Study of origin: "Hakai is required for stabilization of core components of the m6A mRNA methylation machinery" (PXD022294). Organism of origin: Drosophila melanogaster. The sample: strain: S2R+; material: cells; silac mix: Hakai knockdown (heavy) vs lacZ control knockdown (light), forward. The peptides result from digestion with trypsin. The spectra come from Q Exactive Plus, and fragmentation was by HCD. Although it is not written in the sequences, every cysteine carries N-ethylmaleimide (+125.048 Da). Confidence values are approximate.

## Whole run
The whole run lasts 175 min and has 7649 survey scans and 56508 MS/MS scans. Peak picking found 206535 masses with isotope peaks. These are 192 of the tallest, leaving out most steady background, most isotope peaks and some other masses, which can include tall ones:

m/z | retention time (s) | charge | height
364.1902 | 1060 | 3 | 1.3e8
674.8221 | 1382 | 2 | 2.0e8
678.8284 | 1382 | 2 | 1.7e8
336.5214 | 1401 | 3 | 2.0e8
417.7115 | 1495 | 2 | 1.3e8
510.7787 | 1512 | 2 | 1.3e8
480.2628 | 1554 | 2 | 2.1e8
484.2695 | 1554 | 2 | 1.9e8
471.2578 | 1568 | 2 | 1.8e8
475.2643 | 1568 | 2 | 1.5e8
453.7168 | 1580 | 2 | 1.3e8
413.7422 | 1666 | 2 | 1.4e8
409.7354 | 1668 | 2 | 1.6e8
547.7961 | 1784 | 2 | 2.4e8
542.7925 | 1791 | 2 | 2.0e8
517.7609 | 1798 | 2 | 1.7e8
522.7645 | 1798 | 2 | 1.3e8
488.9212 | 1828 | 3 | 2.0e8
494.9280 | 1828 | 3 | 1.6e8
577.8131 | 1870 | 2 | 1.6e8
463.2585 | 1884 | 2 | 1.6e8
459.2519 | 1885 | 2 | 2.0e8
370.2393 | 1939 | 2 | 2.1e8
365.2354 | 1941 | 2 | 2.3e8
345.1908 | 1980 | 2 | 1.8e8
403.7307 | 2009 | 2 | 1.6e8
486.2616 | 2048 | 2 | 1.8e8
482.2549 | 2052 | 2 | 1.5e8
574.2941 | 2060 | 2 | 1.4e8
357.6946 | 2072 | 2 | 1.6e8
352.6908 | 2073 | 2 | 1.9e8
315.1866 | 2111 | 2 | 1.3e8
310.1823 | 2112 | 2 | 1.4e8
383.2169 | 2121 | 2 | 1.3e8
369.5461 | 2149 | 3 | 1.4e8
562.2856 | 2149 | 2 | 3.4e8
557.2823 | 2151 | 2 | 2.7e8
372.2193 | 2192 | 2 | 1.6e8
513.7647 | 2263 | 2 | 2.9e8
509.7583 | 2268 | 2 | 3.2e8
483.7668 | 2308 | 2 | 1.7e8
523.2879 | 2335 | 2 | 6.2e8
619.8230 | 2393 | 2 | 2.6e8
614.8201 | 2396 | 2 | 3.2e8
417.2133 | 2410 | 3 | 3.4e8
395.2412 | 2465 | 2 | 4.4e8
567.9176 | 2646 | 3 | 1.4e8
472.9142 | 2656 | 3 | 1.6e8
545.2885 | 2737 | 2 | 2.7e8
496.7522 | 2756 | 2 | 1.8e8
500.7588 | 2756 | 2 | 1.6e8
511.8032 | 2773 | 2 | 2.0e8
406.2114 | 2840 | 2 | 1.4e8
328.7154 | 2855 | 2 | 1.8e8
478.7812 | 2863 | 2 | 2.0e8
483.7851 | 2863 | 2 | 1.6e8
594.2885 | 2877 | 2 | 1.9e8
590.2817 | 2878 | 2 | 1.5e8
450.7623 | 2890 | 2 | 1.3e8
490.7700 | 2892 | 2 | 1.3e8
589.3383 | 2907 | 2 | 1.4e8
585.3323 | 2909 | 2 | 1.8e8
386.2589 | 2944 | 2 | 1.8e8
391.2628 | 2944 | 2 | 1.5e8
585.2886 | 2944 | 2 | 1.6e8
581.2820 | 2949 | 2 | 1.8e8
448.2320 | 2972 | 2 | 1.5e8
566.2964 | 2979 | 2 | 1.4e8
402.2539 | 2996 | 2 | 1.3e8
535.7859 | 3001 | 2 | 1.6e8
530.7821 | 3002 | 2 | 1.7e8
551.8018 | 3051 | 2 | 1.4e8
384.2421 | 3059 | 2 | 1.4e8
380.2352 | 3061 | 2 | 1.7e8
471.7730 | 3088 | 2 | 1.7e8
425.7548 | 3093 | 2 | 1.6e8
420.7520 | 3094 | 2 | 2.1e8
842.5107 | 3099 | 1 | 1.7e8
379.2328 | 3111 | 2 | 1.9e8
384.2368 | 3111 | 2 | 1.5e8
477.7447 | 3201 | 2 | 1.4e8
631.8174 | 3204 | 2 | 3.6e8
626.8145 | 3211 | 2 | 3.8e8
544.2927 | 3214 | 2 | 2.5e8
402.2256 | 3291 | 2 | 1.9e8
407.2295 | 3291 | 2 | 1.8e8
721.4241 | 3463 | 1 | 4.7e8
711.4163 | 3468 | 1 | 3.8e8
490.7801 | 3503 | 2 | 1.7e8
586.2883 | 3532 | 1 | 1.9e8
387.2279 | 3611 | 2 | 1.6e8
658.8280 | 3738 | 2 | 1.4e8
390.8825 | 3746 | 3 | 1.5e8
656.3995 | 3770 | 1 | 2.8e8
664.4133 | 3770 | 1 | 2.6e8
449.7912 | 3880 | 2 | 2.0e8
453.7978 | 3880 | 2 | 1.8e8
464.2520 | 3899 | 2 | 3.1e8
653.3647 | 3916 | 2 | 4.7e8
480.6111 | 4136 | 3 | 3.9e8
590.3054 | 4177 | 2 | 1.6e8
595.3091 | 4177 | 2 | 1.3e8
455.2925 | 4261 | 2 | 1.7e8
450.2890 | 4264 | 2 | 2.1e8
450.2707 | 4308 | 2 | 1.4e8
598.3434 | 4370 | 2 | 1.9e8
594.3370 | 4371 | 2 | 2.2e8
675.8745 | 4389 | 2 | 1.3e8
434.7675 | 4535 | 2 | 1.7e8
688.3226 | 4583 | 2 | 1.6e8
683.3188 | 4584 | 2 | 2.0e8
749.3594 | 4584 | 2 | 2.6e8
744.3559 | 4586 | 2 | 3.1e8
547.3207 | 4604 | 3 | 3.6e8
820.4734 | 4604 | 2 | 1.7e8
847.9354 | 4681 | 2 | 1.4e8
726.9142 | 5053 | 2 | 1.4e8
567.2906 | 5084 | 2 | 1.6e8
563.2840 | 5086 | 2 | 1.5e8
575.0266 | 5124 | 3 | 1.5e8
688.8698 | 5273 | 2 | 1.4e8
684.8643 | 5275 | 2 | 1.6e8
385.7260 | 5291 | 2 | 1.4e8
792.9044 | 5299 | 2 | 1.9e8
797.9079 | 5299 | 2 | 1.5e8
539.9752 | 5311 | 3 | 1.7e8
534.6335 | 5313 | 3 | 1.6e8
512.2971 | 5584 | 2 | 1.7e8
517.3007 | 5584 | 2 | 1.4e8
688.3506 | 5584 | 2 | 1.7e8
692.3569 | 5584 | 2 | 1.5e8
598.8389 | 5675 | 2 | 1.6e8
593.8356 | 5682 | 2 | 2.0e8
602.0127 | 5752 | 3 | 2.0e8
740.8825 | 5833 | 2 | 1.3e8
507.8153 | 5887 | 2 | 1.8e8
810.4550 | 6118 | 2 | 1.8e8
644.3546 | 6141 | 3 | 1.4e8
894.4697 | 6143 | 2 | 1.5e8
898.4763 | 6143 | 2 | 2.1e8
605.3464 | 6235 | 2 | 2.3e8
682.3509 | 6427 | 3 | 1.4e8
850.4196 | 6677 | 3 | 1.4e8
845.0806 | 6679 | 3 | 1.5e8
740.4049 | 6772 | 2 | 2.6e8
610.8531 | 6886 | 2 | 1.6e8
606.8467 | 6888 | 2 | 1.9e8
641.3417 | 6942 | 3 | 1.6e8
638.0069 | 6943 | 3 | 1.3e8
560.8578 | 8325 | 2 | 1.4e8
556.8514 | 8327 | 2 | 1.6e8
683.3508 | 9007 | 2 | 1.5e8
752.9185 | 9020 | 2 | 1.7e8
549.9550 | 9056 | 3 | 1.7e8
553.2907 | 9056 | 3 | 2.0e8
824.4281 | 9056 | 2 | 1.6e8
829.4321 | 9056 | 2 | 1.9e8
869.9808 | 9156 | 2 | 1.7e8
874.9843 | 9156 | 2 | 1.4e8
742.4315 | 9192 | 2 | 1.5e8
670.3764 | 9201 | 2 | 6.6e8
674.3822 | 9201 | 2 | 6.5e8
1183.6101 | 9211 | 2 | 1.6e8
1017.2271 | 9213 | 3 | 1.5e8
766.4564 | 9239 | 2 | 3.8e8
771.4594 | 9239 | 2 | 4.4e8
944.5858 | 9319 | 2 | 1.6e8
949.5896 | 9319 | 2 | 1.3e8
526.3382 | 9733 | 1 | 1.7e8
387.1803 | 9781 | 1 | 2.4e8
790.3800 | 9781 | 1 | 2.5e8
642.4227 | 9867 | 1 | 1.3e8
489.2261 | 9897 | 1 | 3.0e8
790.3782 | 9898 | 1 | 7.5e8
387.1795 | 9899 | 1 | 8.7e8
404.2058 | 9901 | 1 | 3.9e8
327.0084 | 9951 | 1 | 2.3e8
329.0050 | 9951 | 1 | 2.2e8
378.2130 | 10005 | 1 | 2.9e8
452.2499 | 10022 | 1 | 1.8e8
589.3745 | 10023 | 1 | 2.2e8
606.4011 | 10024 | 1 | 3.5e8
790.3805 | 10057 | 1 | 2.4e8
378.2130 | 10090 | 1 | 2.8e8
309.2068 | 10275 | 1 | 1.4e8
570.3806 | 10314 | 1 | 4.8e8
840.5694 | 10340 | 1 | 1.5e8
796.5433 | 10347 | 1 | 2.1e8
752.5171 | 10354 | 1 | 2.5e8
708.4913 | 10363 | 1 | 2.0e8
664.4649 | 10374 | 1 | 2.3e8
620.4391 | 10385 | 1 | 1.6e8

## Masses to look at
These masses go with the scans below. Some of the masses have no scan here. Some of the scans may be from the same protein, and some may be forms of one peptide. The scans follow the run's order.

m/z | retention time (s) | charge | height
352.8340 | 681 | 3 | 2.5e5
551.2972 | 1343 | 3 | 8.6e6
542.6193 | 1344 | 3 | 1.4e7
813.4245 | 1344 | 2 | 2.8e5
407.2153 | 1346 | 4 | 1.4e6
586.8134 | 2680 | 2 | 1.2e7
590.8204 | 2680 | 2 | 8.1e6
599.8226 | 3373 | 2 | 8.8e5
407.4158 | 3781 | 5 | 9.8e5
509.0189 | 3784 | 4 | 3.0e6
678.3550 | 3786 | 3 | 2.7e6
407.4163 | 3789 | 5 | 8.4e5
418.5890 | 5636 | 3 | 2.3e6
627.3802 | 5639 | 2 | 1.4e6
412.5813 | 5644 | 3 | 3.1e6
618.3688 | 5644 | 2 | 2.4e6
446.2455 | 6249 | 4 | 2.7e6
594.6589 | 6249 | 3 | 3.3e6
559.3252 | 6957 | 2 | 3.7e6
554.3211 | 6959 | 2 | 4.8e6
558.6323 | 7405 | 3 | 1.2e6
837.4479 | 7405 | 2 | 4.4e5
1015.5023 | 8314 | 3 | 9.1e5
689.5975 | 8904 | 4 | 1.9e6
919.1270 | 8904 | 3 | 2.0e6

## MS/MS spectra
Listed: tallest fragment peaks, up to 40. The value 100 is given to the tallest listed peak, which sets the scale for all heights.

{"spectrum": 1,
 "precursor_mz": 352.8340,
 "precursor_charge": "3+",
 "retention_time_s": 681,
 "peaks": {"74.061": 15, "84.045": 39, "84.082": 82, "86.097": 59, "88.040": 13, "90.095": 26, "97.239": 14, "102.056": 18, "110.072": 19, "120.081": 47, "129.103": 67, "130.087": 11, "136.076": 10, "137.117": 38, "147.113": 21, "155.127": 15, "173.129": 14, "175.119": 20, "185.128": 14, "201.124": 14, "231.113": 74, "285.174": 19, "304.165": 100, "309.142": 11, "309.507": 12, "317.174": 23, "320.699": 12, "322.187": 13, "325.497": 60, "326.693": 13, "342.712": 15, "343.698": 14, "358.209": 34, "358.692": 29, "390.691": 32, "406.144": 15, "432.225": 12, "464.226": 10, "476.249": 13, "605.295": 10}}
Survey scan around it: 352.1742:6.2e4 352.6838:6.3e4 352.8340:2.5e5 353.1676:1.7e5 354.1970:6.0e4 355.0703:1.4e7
Call: EFM[+15.9949]M[+15.9949]KPNK, 99%
Matched peaks: y_1 +K at 147.113, y_1^2 at 74.061, y_3 +PN at 358.209, y_5^2 +M[+15.9949]K at 317.174, y_6^2 +M[+15.9949] at 390.691, y_7^2 +F at 464.226, y_1-H2O at 129.103, y_1-NH3 at 130.087, y_5-CH4SO^2 at 285.174, y_6-CH4SO^2 at 358.692, y_7-CH4SO^2 at 432.225, b_3-H2O at 406.144, a_1 at 102.056, immonium E-H2O at 84.045, immonium K-NH3 at 84.082, immonium F at 120.081

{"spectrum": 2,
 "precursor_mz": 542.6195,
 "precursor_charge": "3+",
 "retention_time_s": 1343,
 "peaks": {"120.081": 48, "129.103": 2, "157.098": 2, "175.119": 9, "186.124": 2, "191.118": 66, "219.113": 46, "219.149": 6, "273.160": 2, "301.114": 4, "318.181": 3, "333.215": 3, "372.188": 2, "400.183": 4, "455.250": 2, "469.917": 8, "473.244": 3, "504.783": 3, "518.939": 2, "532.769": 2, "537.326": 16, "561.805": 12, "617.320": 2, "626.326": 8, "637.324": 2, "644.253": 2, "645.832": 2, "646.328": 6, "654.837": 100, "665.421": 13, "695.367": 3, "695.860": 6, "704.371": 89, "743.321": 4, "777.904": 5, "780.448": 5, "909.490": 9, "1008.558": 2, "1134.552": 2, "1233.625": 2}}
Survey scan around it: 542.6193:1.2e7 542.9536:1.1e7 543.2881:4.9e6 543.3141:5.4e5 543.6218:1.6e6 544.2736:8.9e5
Call: AFVGENVEDKPHKR, 99%
Matched peaks: y_1 +R at 175.119, y_4 +PHK at 537.326, y_5 +K at 665.421, y_5^2 at 333.215, y_6 +D at 780.448, y_7 +E at 909.490, y_7^2 at 455.250, y_8 +V at 1008.558, y_8^2 at 504.783, y_9^2 +N at 561.805, y_10^2 +E at 626.326, y_11^2 +G at 654.837, y_12^2 +V at 704.371, y_12^3 at 469.917, y_13^2 +F at 777.904, y_13^3 at 518.939, b_2 +AF at 219.113, b_3 +V at 318.181, y_10-H2O at 1233.625, y_10-H2O^2 at 617.320, y_11-H2O^2 at 645.832, y_11-NH3^2 at 646.328, y_12-H2O^2 at 695.367, y_12-NH3^2 at 695.860, a_2 at 191.118, int VG-CO at 129.103, int VG at 157.098, int GEN at 301.114, int VGEN at 400.183, immonium F at 120.081

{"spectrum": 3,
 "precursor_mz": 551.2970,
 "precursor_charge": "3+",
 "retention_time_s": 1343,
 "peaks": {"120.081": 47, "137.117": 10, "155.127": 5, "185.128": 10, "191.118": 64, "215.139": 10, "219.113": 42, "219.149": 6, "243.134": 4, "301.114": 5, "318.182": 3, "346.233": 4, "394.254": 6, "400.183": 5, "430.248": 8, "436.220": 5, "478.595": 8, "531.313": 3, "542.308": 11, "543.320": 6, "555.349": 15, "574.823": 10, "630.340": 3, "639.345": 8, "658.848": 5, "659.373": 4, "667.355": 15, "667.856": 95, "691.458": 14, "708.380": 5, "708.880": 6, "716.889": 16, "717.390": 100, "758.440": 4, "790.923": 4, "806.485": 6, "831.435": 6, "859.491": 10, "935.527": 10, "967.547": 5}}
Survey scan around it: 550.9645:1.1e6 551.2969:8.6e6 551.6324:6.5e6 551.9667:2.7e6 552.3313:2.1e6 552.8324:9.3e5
Relative to scan 2, this peptide measures about 26.03 Da heavier. Shared peaks include scan 2's b_2 and b_3. Shifted by that mass, divided by the ion's charge: scan 2's y_5 to 691.458, y_5^2 to 346.233, y_6 to 806.485, y_7 to 935.527, y_9^2 to 574.823.
Call: AFVGENVEDK[+8.0142]PHK[+8.0142]R[+10.0083], 99%
Matched peaks: y_1 +R[+10.0083] at 185.128, y_4 +PHK[+8.0142] at 555.349, y_5 +K[+8.0142] at 691.458, y_5^2 at 346.233, y_6 +D at 806.485, y_7 +E at 935.527, y_9^2 +NV at 574.823, y_10^2 +E at 639.345, y_11^2 +G at 667.856, y_12^2 +V at 717.390, y_12^3 at 478.595, y_13^2 +F at 790.923, b_2 +AF at 219.113, b_3 +V at 318.182, y_10-H2O^2 at 630.340, y_11-H2O^2 at 658.848, y_12-H2O^2 at 708.380, y_12-NH3^2 at 708.880, a_2 at 191.118, int GEN at 301.114, int VGEN at 400.183, immonium F at 120.081

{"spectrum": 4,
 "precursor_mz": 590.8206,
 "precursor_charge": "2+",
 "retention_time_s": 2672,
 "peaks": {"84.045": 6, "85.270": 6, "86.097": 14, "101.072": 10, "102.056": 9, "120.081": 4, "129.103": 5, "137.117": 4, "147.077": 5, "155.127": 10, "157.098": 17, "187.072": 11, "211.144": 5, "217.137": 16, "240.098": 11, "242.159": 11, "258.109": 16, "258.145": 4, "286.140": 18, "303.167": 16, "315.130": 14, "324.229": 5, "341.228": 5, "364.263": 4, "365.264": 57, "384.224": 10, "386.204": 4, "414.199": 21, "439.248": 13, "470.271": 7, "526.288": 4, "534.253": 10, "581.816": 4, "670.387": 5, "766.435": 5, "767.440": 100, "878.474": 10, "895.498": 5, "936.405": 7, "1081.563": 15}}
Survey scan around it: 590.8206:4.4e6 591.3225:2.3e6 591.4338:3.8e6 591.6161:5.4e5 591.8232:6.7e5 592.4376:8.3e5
Call: VGEQPSIEVSK[+8.0142], 99%
Matched peaks: y_1 +K[+8.0142] at 155.127, y_2 +S at 242.159, y_3 +V at 341.228, y_4 +E at 470.271, y_6 +SI at 670.387, y_7 +P at 767.440, y_7^2 at 384.224, y_8 +Q at 895.498, y_10 +GE at 1081.563, b_2 +VG at 157.098, b_3 +E at 286.140, b_4 +Q at 414.199, y_1-H2O at 137.117, y_8-NH3 at 878.474, y_8-H2O^2 at 439.248, a_2 at 129.103, a_3 at 258.145, a_4 at 386.204, prec-H2O^2 at 581.816, int GE at 187.072, int EQ-H2O at 240.098, int EQ at 258.109, int GEQ at 315.130, int PSIEV at 526.288, immonium E-H2O at 84.045, immonium L/I at 86.097, immonium Q at 101.072, immonium E at 102.056

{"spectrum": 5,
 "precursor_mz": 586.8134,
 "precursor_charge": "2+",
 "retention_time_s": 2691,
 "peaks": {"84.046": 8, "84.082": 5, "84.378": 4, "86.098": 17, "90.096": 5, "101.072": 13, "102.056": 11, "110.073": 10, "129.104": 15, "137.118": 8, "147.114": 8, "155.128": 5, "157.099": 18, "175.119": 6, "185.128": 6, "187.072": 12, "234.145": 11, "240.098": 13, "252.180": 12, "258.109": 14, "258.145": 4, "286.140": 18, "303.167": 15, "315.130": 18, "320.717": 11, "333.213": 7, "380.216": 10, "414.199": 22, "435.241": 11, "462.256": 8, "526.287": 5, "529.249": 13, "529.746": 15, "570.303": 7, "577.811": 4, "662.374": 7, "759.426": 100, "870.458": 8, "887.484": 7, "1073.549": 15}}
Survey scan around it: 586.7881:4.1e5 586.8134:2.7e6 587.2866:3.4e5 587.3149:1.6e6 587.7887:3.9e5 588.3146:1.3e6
Against scan 4, the neutral mass is about 8.01 Da lighter. Shared peaks include that scan's b_2, b_3 and b_4. Moved by the same mass: scan 4's y_1 to 147.114, y_2 to 234.145, y_3 to 333.213, y_4 to 462.256, y_6 to 662.374.
Call: VGEQPSIEVSK, 99%
Matched peaks: y_1 +K at 147.114, y_2 +S at 234.145, y_3 +V at 333.213, y_4 +E at 462.256, y_6 +SI at 662.374, y_7 +P at 759.426, y_7^2 at 380.216, y_8 +Q at 887.484, y_10 +GE at 1073.549, b_2 +VG at 157.099, b_3 +E at 286.140, b_4 +Q at 414.199, y_8-NH3 at 870.458, y_8-H2O^2 at 435.241, a_2 at 129.104, a_3 at 258.145, prec-H2O^2 at 577.811, int GE at 187.072, int EQ-H2O at 240.098, int EQ at 258.109, int GEQ at 315.130, int PSIEV at 526.287, immonium E-H2O at 84.046, immonium K-NH3 at 84.082, immonium L/I at 86.098, immonium Q at 101.072, immonium E at 102.056

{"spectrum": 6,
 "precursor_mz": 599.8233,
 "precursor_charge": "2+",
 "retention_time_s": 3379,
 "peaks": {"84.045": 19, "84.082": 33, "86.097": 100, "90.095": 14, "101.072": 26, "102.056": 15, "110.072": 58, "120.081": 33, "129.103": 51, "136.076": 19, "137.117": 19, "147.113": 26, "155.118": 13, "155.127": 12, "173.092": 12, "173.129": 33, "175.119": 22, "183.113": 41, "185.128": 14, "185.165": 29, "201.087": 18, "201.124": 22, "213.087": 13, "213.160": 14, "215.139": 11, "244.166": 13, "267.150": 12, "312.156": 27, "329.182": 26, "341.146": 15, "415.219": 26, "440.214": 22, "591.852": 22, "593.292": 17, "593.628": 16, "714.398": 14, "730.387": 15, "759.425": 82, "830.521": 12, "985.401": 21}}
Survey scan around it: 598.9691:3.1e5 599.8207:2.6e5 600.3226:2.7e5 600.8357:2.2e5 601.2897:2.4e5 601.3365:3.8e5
Call: [+26.0157]-VGEQPSIEVSK, 40%
Matched peaks: y_1 +K at 147.113, y_7 at 759.425, b_2 +[+26.0157]-VG at 183.113, b_3 +E at 312.156, b_4 +Q at 440.214, y_1-H2O at 129.103, a_2 at 155.118, immonium E-H2O at 84.045, immonium K-NH3 at 84.082, immonium L/I at 86.097, immonium Q at 101.072, immonium E at 102.056

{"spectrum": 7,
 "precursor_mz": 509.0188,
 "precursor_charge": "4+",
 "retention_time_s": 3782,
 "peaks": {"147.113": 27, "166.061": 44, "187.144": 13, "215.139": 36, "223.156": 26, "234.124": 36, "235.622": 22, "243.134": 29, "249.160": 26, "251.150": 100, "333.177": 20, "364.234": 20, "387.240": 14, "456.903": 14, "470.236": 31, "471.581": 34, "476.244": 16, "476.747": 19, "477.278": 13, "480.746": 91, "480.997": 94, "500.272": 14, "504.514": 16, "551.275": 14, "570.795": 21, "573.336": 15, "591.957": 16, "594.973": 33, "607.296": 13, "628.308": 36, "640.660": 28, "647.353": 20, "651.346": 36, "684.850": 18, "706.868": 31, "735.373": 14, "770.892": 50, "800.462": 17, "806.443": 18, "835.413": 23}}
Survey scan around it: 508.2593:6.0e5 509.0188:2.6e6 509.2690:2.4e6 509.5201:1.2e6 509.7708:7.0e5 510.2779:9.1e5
Call: IHLEATLDKELYHHGEK, 99%
Matched peaks: y_1 +K at 147.113, y_3 +GE at 333.177, y_4 +H at 470.236, y_4^2 at 235.622, y_5 +H at 607.296, y_9^2 at 570.795, y_10^2 +D at 628.308, y_11^2 +L at 684.850, y_11^3 at 456.903, y_12^2 +T at 735.373, y_13^2 +A at 770.892, y_14^2 +E at 835.413, y_15^3 +L at 594.973, y_16^3 +H at 640.660, y_16^4 at 480.746, b_2 +IH at 251.150, b_3 +L at 364.234, b_6-H2O at 647.353, a_2 at 223.156, prec-H2O^4 at 504.514, int TL-CO at 187.144, int TL at 215.139, int LE at 243.134, int LYHH at 551.275, y_16^4 M+1 at 480.997

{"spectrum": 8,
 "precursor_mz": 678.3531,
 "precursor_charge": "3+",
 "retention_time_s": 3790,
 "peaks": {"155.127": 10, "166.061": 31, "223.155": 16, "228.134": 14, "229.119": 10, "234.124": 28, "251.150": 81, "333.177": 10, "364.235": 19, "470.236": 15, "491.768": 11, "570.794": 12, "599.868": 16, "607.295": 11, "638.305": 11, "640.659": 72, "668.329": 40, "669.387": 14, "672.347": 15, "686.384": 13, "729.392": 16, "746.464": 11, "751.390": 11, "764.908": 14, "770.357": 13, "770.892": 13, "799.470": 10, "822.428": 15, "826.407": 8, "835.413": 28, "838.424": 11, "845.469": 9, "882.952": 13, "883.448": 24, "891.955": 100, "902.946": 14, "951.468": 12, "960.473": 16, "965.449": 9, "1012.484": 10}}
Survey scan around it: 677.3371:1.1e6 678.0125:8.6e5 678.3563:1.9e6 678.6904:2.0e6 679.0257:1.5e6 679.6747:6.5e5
The same neutral mass as scan 7, in a different charge state and at about the same time. The peaks in common include that scan's b_3, y_3, y_4, y_5, y_9^2, y_13^2, y_14^2 and y_16^3.
Call: IHLEATLDKELYHHGEK, 99%
Matched peaks: y_3 +GEK at 333.177, y_4 +H at 470.236, y_5 +H at 607.295, y_6 +Y at 770.357, y_7 +L at 883.448, y_8 +E at 1012.484, y_9^2 +K at 570.794, y_13^2 at 770.892, y_14^2 +E at 835.413, y_15^2 +L at 891.955, y_16^3 +H at 640.659, b_2 +IH at 251.150, b_3 +L at 364.235, y_14-H2O^2 at 826.407, y_15-H2O^2 at 882.952, a_2 at 223.155, prec-H2O^3 at 672.347, int LD at 229.119

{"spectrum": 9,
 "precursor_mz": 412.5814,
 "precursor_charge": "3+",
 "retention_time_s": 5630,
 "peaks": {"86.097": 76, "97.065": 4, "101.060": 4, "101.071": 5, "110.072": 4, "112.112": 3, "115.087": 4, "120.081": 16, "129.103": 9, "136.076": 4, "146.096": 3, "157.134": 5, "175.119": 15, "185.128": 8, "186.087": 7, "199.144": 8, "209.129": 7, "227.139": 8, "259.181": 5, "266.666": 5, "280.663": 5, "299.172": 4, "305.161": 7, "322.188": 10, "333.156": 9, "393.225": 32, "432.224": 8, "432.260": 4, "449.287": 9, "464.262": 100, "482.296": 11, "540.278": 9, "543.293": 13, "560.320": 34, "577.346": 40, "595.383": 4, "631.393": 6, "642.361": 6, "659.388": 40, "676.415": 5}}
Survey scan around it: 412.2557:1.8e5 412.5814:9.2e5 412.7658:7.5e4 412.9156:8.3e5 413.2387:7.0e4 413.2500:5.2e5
Call: KVFGQVLAAFR, 99%
Matched peaks: y_1 +R at 175.119, y_2 +F at 322.188, y_3 +A at 393.225, y_4 +A at 464.262, y_5 +L at 577.346, y_6 +V at 676.415, b_4 at 432.260, b_5 +Q at 560.320, b_5^2 at 280.663, b_6 +V at 659.388, y_2-NH3 at 305.161, b_5-NH3 at 543.293, b_6-NH3 at 642.361, a_6 at 631.393, int LA-CO at 157.134, int LA at 185.128, int GQ at 186.087, int FGQ at 333.156, int VFGQ at 432.224, immonium L/I at 86.097, immonium Q at 101.071, immonium F at 120.081

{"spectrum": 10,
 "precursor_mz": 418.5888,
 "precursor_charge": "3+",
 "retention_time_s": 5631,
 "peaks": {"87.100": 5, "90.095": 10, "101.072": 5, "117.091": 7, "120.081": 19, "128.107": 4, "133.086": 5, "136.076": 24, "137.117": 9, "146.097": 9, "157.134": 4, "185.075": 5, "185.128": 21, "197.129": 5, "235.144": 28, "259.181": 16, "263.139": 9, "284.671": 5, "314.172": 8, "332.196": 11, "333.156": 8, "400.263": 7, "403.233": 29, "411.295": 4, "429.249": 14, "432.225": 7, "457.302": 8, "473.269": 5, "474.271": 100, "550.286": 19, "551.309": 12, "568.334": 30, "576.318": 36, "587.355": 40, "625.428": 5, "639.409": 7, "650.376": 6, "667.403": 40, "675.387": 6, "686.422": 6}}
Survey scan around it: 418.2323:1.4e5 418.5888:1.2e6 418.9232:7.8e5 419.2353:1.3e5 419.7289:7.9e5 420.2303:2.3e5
Call: K[+8.0142]VFGQVLAAFR[+10.0083], 99%
Matched peaks: y_1 +R[+10.0083] at 185.128, y_2 +F at 332.196, y_3 +A at 403.233, y_4 +A at 474.271, y_5 +L at 587.355, y_6 +V at 686.422, b_5 at 568.334, b_5^2 at 284.671, b_6 +V at 667.403, b_5-NH3 at 551.309, b_6-NH3 at 650.376, a_6 at 639.409, int FGQ at 333.156, int VFGQ at 432.225, immonium Q at 101.072, immonium F at 120.081

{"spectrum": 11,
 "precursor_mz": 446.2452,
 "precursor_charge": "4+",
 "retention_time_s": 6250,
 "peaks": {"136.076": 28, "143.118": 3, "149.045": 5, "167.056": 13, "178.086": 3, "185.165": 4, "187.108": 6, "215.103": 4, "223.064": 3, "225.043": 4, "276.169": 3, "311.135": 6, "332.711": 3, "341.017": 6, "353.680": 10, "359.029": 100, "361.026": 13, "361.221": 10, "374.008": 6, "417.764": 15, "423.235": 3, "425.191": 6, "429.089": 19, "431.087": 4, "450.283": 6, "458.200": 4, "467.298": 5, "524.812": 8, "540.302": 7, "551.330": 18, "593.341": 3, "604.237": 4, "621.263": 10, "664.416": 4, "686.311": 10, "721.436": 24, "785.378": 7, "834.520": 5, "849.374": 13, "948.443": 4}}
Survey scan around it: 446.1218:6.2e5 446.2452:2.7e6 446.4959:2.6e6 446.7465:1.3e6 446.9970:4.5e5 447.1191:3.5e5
Call: YGREDLDVLGLTFRK, 99%
Matched peaks: y_3 +FRK at 450.283, y_4 +T at 551.330, y_4^2 at 276.169, y_5 +L at 664.416, y_5^2 at 332.711, y_6 +G at 721.436, y_6^2 at 361.221, y_7 +L at 834.520, y_7^2 at 417.764, y_8^2 +V at 467.298, y_9^2 +D at 524.812, y_14^3 at 540.302, b_5 at 621.263, b_5^2 at 311.135, b_7 +LD at 849.374, b_7^2 at 425.191, b_8 +V at 948.443, b_5-NH3 at 604.237, int DV-CO at 187.108, int DV at 215.103, int GRED at 458.200, immonium Y at 136.076

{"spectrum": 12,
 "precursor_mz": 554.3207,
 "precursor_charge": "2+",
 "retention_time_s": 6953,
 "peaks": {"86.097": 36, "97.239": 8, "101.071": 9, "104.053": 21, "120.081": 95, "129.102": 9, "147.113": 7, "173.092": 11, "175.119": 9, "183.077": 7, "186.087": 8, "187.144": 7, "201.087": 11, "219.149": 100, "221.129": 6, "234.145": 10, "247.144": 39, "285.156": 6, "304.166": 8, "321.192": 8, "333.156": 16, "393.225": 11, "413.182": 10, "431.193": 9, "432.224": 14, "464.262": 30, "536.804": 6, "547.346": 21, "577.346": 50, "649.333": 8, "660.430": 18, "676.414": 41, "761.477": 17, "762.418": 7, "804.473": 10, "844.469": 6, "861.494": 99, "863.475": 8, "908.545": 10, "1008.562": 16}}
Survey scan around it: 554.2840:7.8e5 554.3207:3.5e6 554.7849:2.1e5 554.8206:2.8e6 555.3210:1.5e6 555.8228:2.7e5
Against scan 9, this peptide measures about 128.10 Da lighter. The peaks in common include scan 9's y_1, y_3, y_4, y_5 and y_6. Shifted by that mass: scan 9's b_4 to 304.166 (b_3 here), b_5 to 432.224 (b_4 here).
Call: VFGQVLAAFR, 99%
Matched peaks: y_1 +R at 175.119, y_3 +AF at 393.225, y_4 +A at 464.262, y_5 +L at 577.346, y_6 +V at 676.414, y_7 +Q at 804.473, y_8 +G at 861.494, y_9 +F at 1008.562, b_2 +VF at 247.144, b_3 +G at 304.166, b_4 +Q at 432.224, y_8-NH3 at 844.469, a_2 at 219.149, int GQ at 186.087, int GQV at 285.156, int FGQ at 333.156, immonium L/I at 86.097, immonium Q at 101.071, immonium F at 120.081
Probable co-eluting peptide: EAFTLSLLSK, charge 2, m/z 554.82; its peaks: y_1 at 147.113, b_2 at 201.087, y_2 at 234.145, y_5 at 547.346, y_6 at 660.430, y_7 at 761.477, y_8 at 908.545

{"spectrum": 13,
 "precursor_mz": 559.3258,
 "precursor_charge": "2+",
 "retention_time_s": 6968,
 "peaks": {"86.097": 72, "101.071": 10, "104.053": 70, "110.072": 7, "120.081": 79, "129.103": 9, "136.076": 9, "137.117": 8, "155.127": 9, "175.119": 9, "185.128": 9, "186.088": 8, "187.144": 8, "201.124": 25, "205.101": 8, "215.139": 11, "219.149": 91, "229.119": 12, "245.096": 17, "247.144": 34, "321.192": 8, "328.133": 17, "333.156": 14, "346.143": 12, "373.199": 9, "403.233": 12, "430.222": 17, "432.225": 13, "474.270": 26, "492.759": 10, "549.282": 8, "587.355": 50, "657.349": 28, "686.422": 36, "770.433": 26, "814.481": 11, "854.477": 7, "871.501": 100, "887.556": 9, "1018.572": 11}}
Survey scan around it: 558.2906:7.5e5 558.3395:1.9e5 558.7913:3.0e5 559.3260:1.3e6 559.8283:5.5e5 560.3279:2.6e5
Against scan 12, this peptide measures about 10.01 Da heavier. The peaks in common include that scan's b_2 and b_4. Shifted by that mass: that scan's y_1 to 185.128, y_3 to 403.233, y_4 to 474.270, y_5 to 587.355, y_6 to 686.422.
Call: VFGQVLAAFR[+10.0083], 99%
Matched peaks: y_1 +R[+10.0083] at 185.128, y_3 +AF at 403.233, y_4 +A at 474.270, y_5 +L at 587.355, y_6 +V at 686.422, y_7 +Q at 814.481, y_8 +G at 871.501, y_9 +F at 1018.572, b_2 +VF at 247.144, b_4 +GQ at 432.225, y_8-NH3 at 854.477, a_2 at 219.149, int GQ at 186.088, int FGQ at 333.156, immonium L/I at 86.097, immonium Q at 101.071, immonium F at 120.081

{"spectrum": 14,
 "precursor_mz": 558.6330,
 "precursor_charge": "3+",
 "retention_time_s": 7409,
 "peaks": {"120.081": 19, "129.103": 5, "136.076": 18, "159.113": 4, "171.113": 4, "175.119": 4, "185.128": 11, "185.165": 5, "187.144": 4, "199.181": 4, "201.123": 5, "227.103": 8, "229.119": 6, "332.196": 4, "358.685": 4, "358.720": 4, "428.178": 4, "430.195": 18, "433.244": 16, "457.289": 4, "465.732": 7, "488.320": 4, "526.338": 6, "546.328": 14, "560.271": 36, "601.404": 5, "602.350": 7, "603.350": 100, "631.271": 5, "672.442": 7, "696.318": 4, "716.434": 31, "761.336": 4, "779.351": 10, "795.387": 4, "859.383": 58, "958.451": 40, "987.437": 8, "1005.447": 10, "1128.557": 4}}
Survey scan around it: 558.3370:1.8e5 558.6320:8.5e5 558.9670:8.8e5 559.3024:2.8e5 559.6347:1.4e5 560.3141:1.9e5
Call: YGR[+10.0083]EDLDVLGLTFR[+10.0083], 99%
Matched peaks: y_1 +R[+10.0083] at 185.128, y_2 +F at 332.196, y_3 +T at 433.244, y_4 +L at 546.328, y_5 +G at 603.350, y_6 +L at 716.434, y_6^2 at 358.720, b_5 at 631.271, b_7 +LD at 859.383, b_7^2 at 430.195, b_8 +V at 958.451, b_10 +LG at 1128.557, int LG at 171.113, int DL-CO at 201.123, int DL at 229.119, immonium F at 120.081, immonium Y at 136.076

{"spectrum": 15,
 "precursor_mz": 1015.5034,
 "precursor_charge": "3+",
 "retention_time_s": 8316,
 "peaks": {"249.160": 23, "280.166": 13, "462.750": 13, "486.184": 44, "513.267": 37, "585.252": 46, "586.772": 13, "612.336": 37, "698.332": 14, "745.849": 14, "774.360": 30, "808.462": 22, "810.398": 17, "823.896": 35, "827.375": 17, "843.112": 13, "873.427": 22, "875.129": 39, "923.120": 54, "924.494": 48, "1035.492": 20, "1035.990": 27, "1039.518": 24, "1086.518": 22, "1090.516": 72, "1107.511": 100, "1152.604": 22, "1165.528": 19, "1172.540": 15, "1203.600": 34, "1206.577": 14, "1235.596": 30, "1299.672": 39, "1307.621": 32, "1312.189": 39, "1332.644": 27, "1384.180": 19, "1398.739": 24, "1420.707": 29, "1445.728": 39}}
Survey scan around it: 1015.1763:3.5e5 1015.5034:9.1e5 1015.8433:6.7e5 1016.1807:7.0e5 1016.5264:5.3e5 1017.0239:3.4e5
Call: DFVDHVTHVDPIDGVVFIDPEYVK[+8.0142]DR[+10.0083], 90%
Matched peaks: y_7 at 924.494, y_7^2 at 462.750, y_8 +D at 1039.518, y_9 +I at 1152.604, y_10 +F at 1299.672, y_11 +V at 1398.739, b_10 at 1165.528, b_13^2 +PID at 745.849, b_14^2 +G at 774.360, b_15^2 +V at 823.896, b_16^2 +V at 873.427

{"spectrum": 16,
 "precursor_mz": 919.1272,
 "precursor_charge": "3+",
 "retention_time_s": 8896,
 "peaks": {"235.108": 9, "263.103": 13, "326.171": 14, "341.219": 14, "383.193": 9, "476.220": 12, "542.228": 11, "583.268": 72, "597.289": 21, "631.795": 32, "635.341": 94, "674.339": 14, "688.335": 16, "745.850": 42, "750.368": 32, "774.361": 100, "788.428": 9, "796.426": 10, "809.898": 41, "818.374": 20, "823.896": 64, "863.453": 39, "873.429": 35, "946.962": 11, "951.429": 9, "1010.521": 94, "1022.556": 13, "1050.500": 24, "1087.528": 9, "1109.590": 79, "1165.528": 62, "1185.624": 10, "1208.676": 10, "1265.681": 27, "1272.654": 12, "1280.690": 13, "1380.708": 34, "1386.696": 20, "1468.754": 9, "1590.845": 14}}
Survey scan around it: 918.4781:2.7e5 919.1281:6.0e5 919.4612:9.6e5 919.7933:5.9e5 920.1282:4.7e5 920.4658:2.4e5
Compared with scan 15, this peptide measures about 289.13 Da lighter. Recurring here: that scan's b_10, b_13^2, b_14^2, b_15^2 and b_16^2. Shifted by that mass: scan 15's y_11 to 1109.590 (y_9 here).
Call: DFVDHVTHVDPIDGVVFIDPEYVK, 99%
Matched peaks: y_5 at 635.341, y_6 +D at 750.368, y_7 +I at 863.453, y_8 +F at 1010.521, y_9 +V at 1109.590, y_11 +GV at 1265.681, y_12 +D at 1380.708, y_14 +PI at 1590.845, b_2 +DF at 263.103, b_8 at 951.429, b_8^2 at 476.220, b_9 +V at 1050.500, b_10 +D at 1165.528, b_10^2 at 583.268, b_11^2 +P at 631.795, b_12^2 +I at 688.335, b_13^2 +D at 745.850, b_14^2 +G at 774.361, b_15^2 +V at 823.896, b_16^2 +V at 873.429, b_17^2 +F at 946.962, a_2 at 235.108, int DPI at 326.171, int PIDG at 383.193

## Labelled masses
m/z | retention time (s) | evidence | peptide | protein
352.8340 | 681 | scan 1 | EFM[+15.9949]M[+15.9949]KPNK | krz
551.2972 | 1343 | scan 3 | AFVGENVEDK[+8.0142]PHK[+8.0142]R[+10.0083] | krz
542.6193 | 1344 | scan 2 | AFVGENVEDKPHKR | krz
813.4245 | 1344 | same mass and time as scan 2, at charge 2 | AFVGENVEDKPHKR | krz
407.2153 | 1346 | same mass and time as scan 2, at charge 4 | AFVGENVEDKPHKR | krz
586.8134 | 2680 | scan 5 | VGEQPSIEVSK | krz
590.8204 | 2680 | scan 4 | VGEQPSIEVSK[+8.0142] | krz
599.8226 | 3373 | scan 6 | [+26.0157]-VGEQPSIEVSK (only a guess) | krz, if the peptide is right
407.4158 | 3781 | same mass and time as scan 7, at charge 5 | IHLEATLDKELYHHGEK | krz
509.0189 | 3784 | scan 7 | IHLEATLDKELYHHGEK | krz
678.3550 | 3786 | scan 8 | IHLEATLDKELYHHGEK | krz
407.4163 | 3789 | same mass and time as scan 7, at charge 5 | IHLEATLDKELYHHGEK | krz
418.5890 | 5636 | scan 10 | K[+8.0142]VFGQVLAAFR[+10.0083] | krz
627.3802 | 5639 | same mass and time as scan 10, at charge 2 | K[+8.0142]VFGQVLAAFR[+10.0083] | krz
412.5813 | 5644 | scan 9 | KVFGQVLAAFR | krz
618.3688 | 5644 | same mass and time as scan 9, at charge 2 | KVFGQVLAAFR | krz
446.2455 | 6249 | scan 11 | YGREDLDVLGLTFRK | krz
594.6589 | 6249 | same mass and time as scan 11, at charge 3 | YGREDLDVLGLTFRK | krz
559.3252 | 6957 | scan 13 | VFGQVLAAFR[+10.0083] | krz
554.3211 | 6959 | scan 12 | VFGQVLAAFR | krz
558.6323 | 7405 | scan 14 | YGR[+10.0083]EDLDVLGLTFR[+10.0083] | krz
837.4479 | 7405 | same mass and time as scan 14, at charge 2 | YGR[+10.0083]EDLDVLGLTFR[+10.0083] | krz
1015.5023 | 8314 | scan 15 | DFVDHVTHVDPIDGVVFIDPEYVK[+8.0142]DR[+10.0083] | krz
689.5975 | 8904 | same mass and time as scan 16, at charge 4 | DFVDHVTHVDPIDGVVFIDPEYVK | krz
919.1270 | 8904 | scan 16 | DFVDHVTHVDPIDGVVFIDPEYVK | krz

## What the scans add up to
- Scans 1, 2, 3, 4, 5, 7, 8, 9, 10, 11, 12, 13, 14, 15 and 16: 10 peptides of Kurtz arrestin (krz, Q9V393). These scans cover residues 67-118, 188-201 and 218-253 of its 470 residues. Scan 6 may belong here too.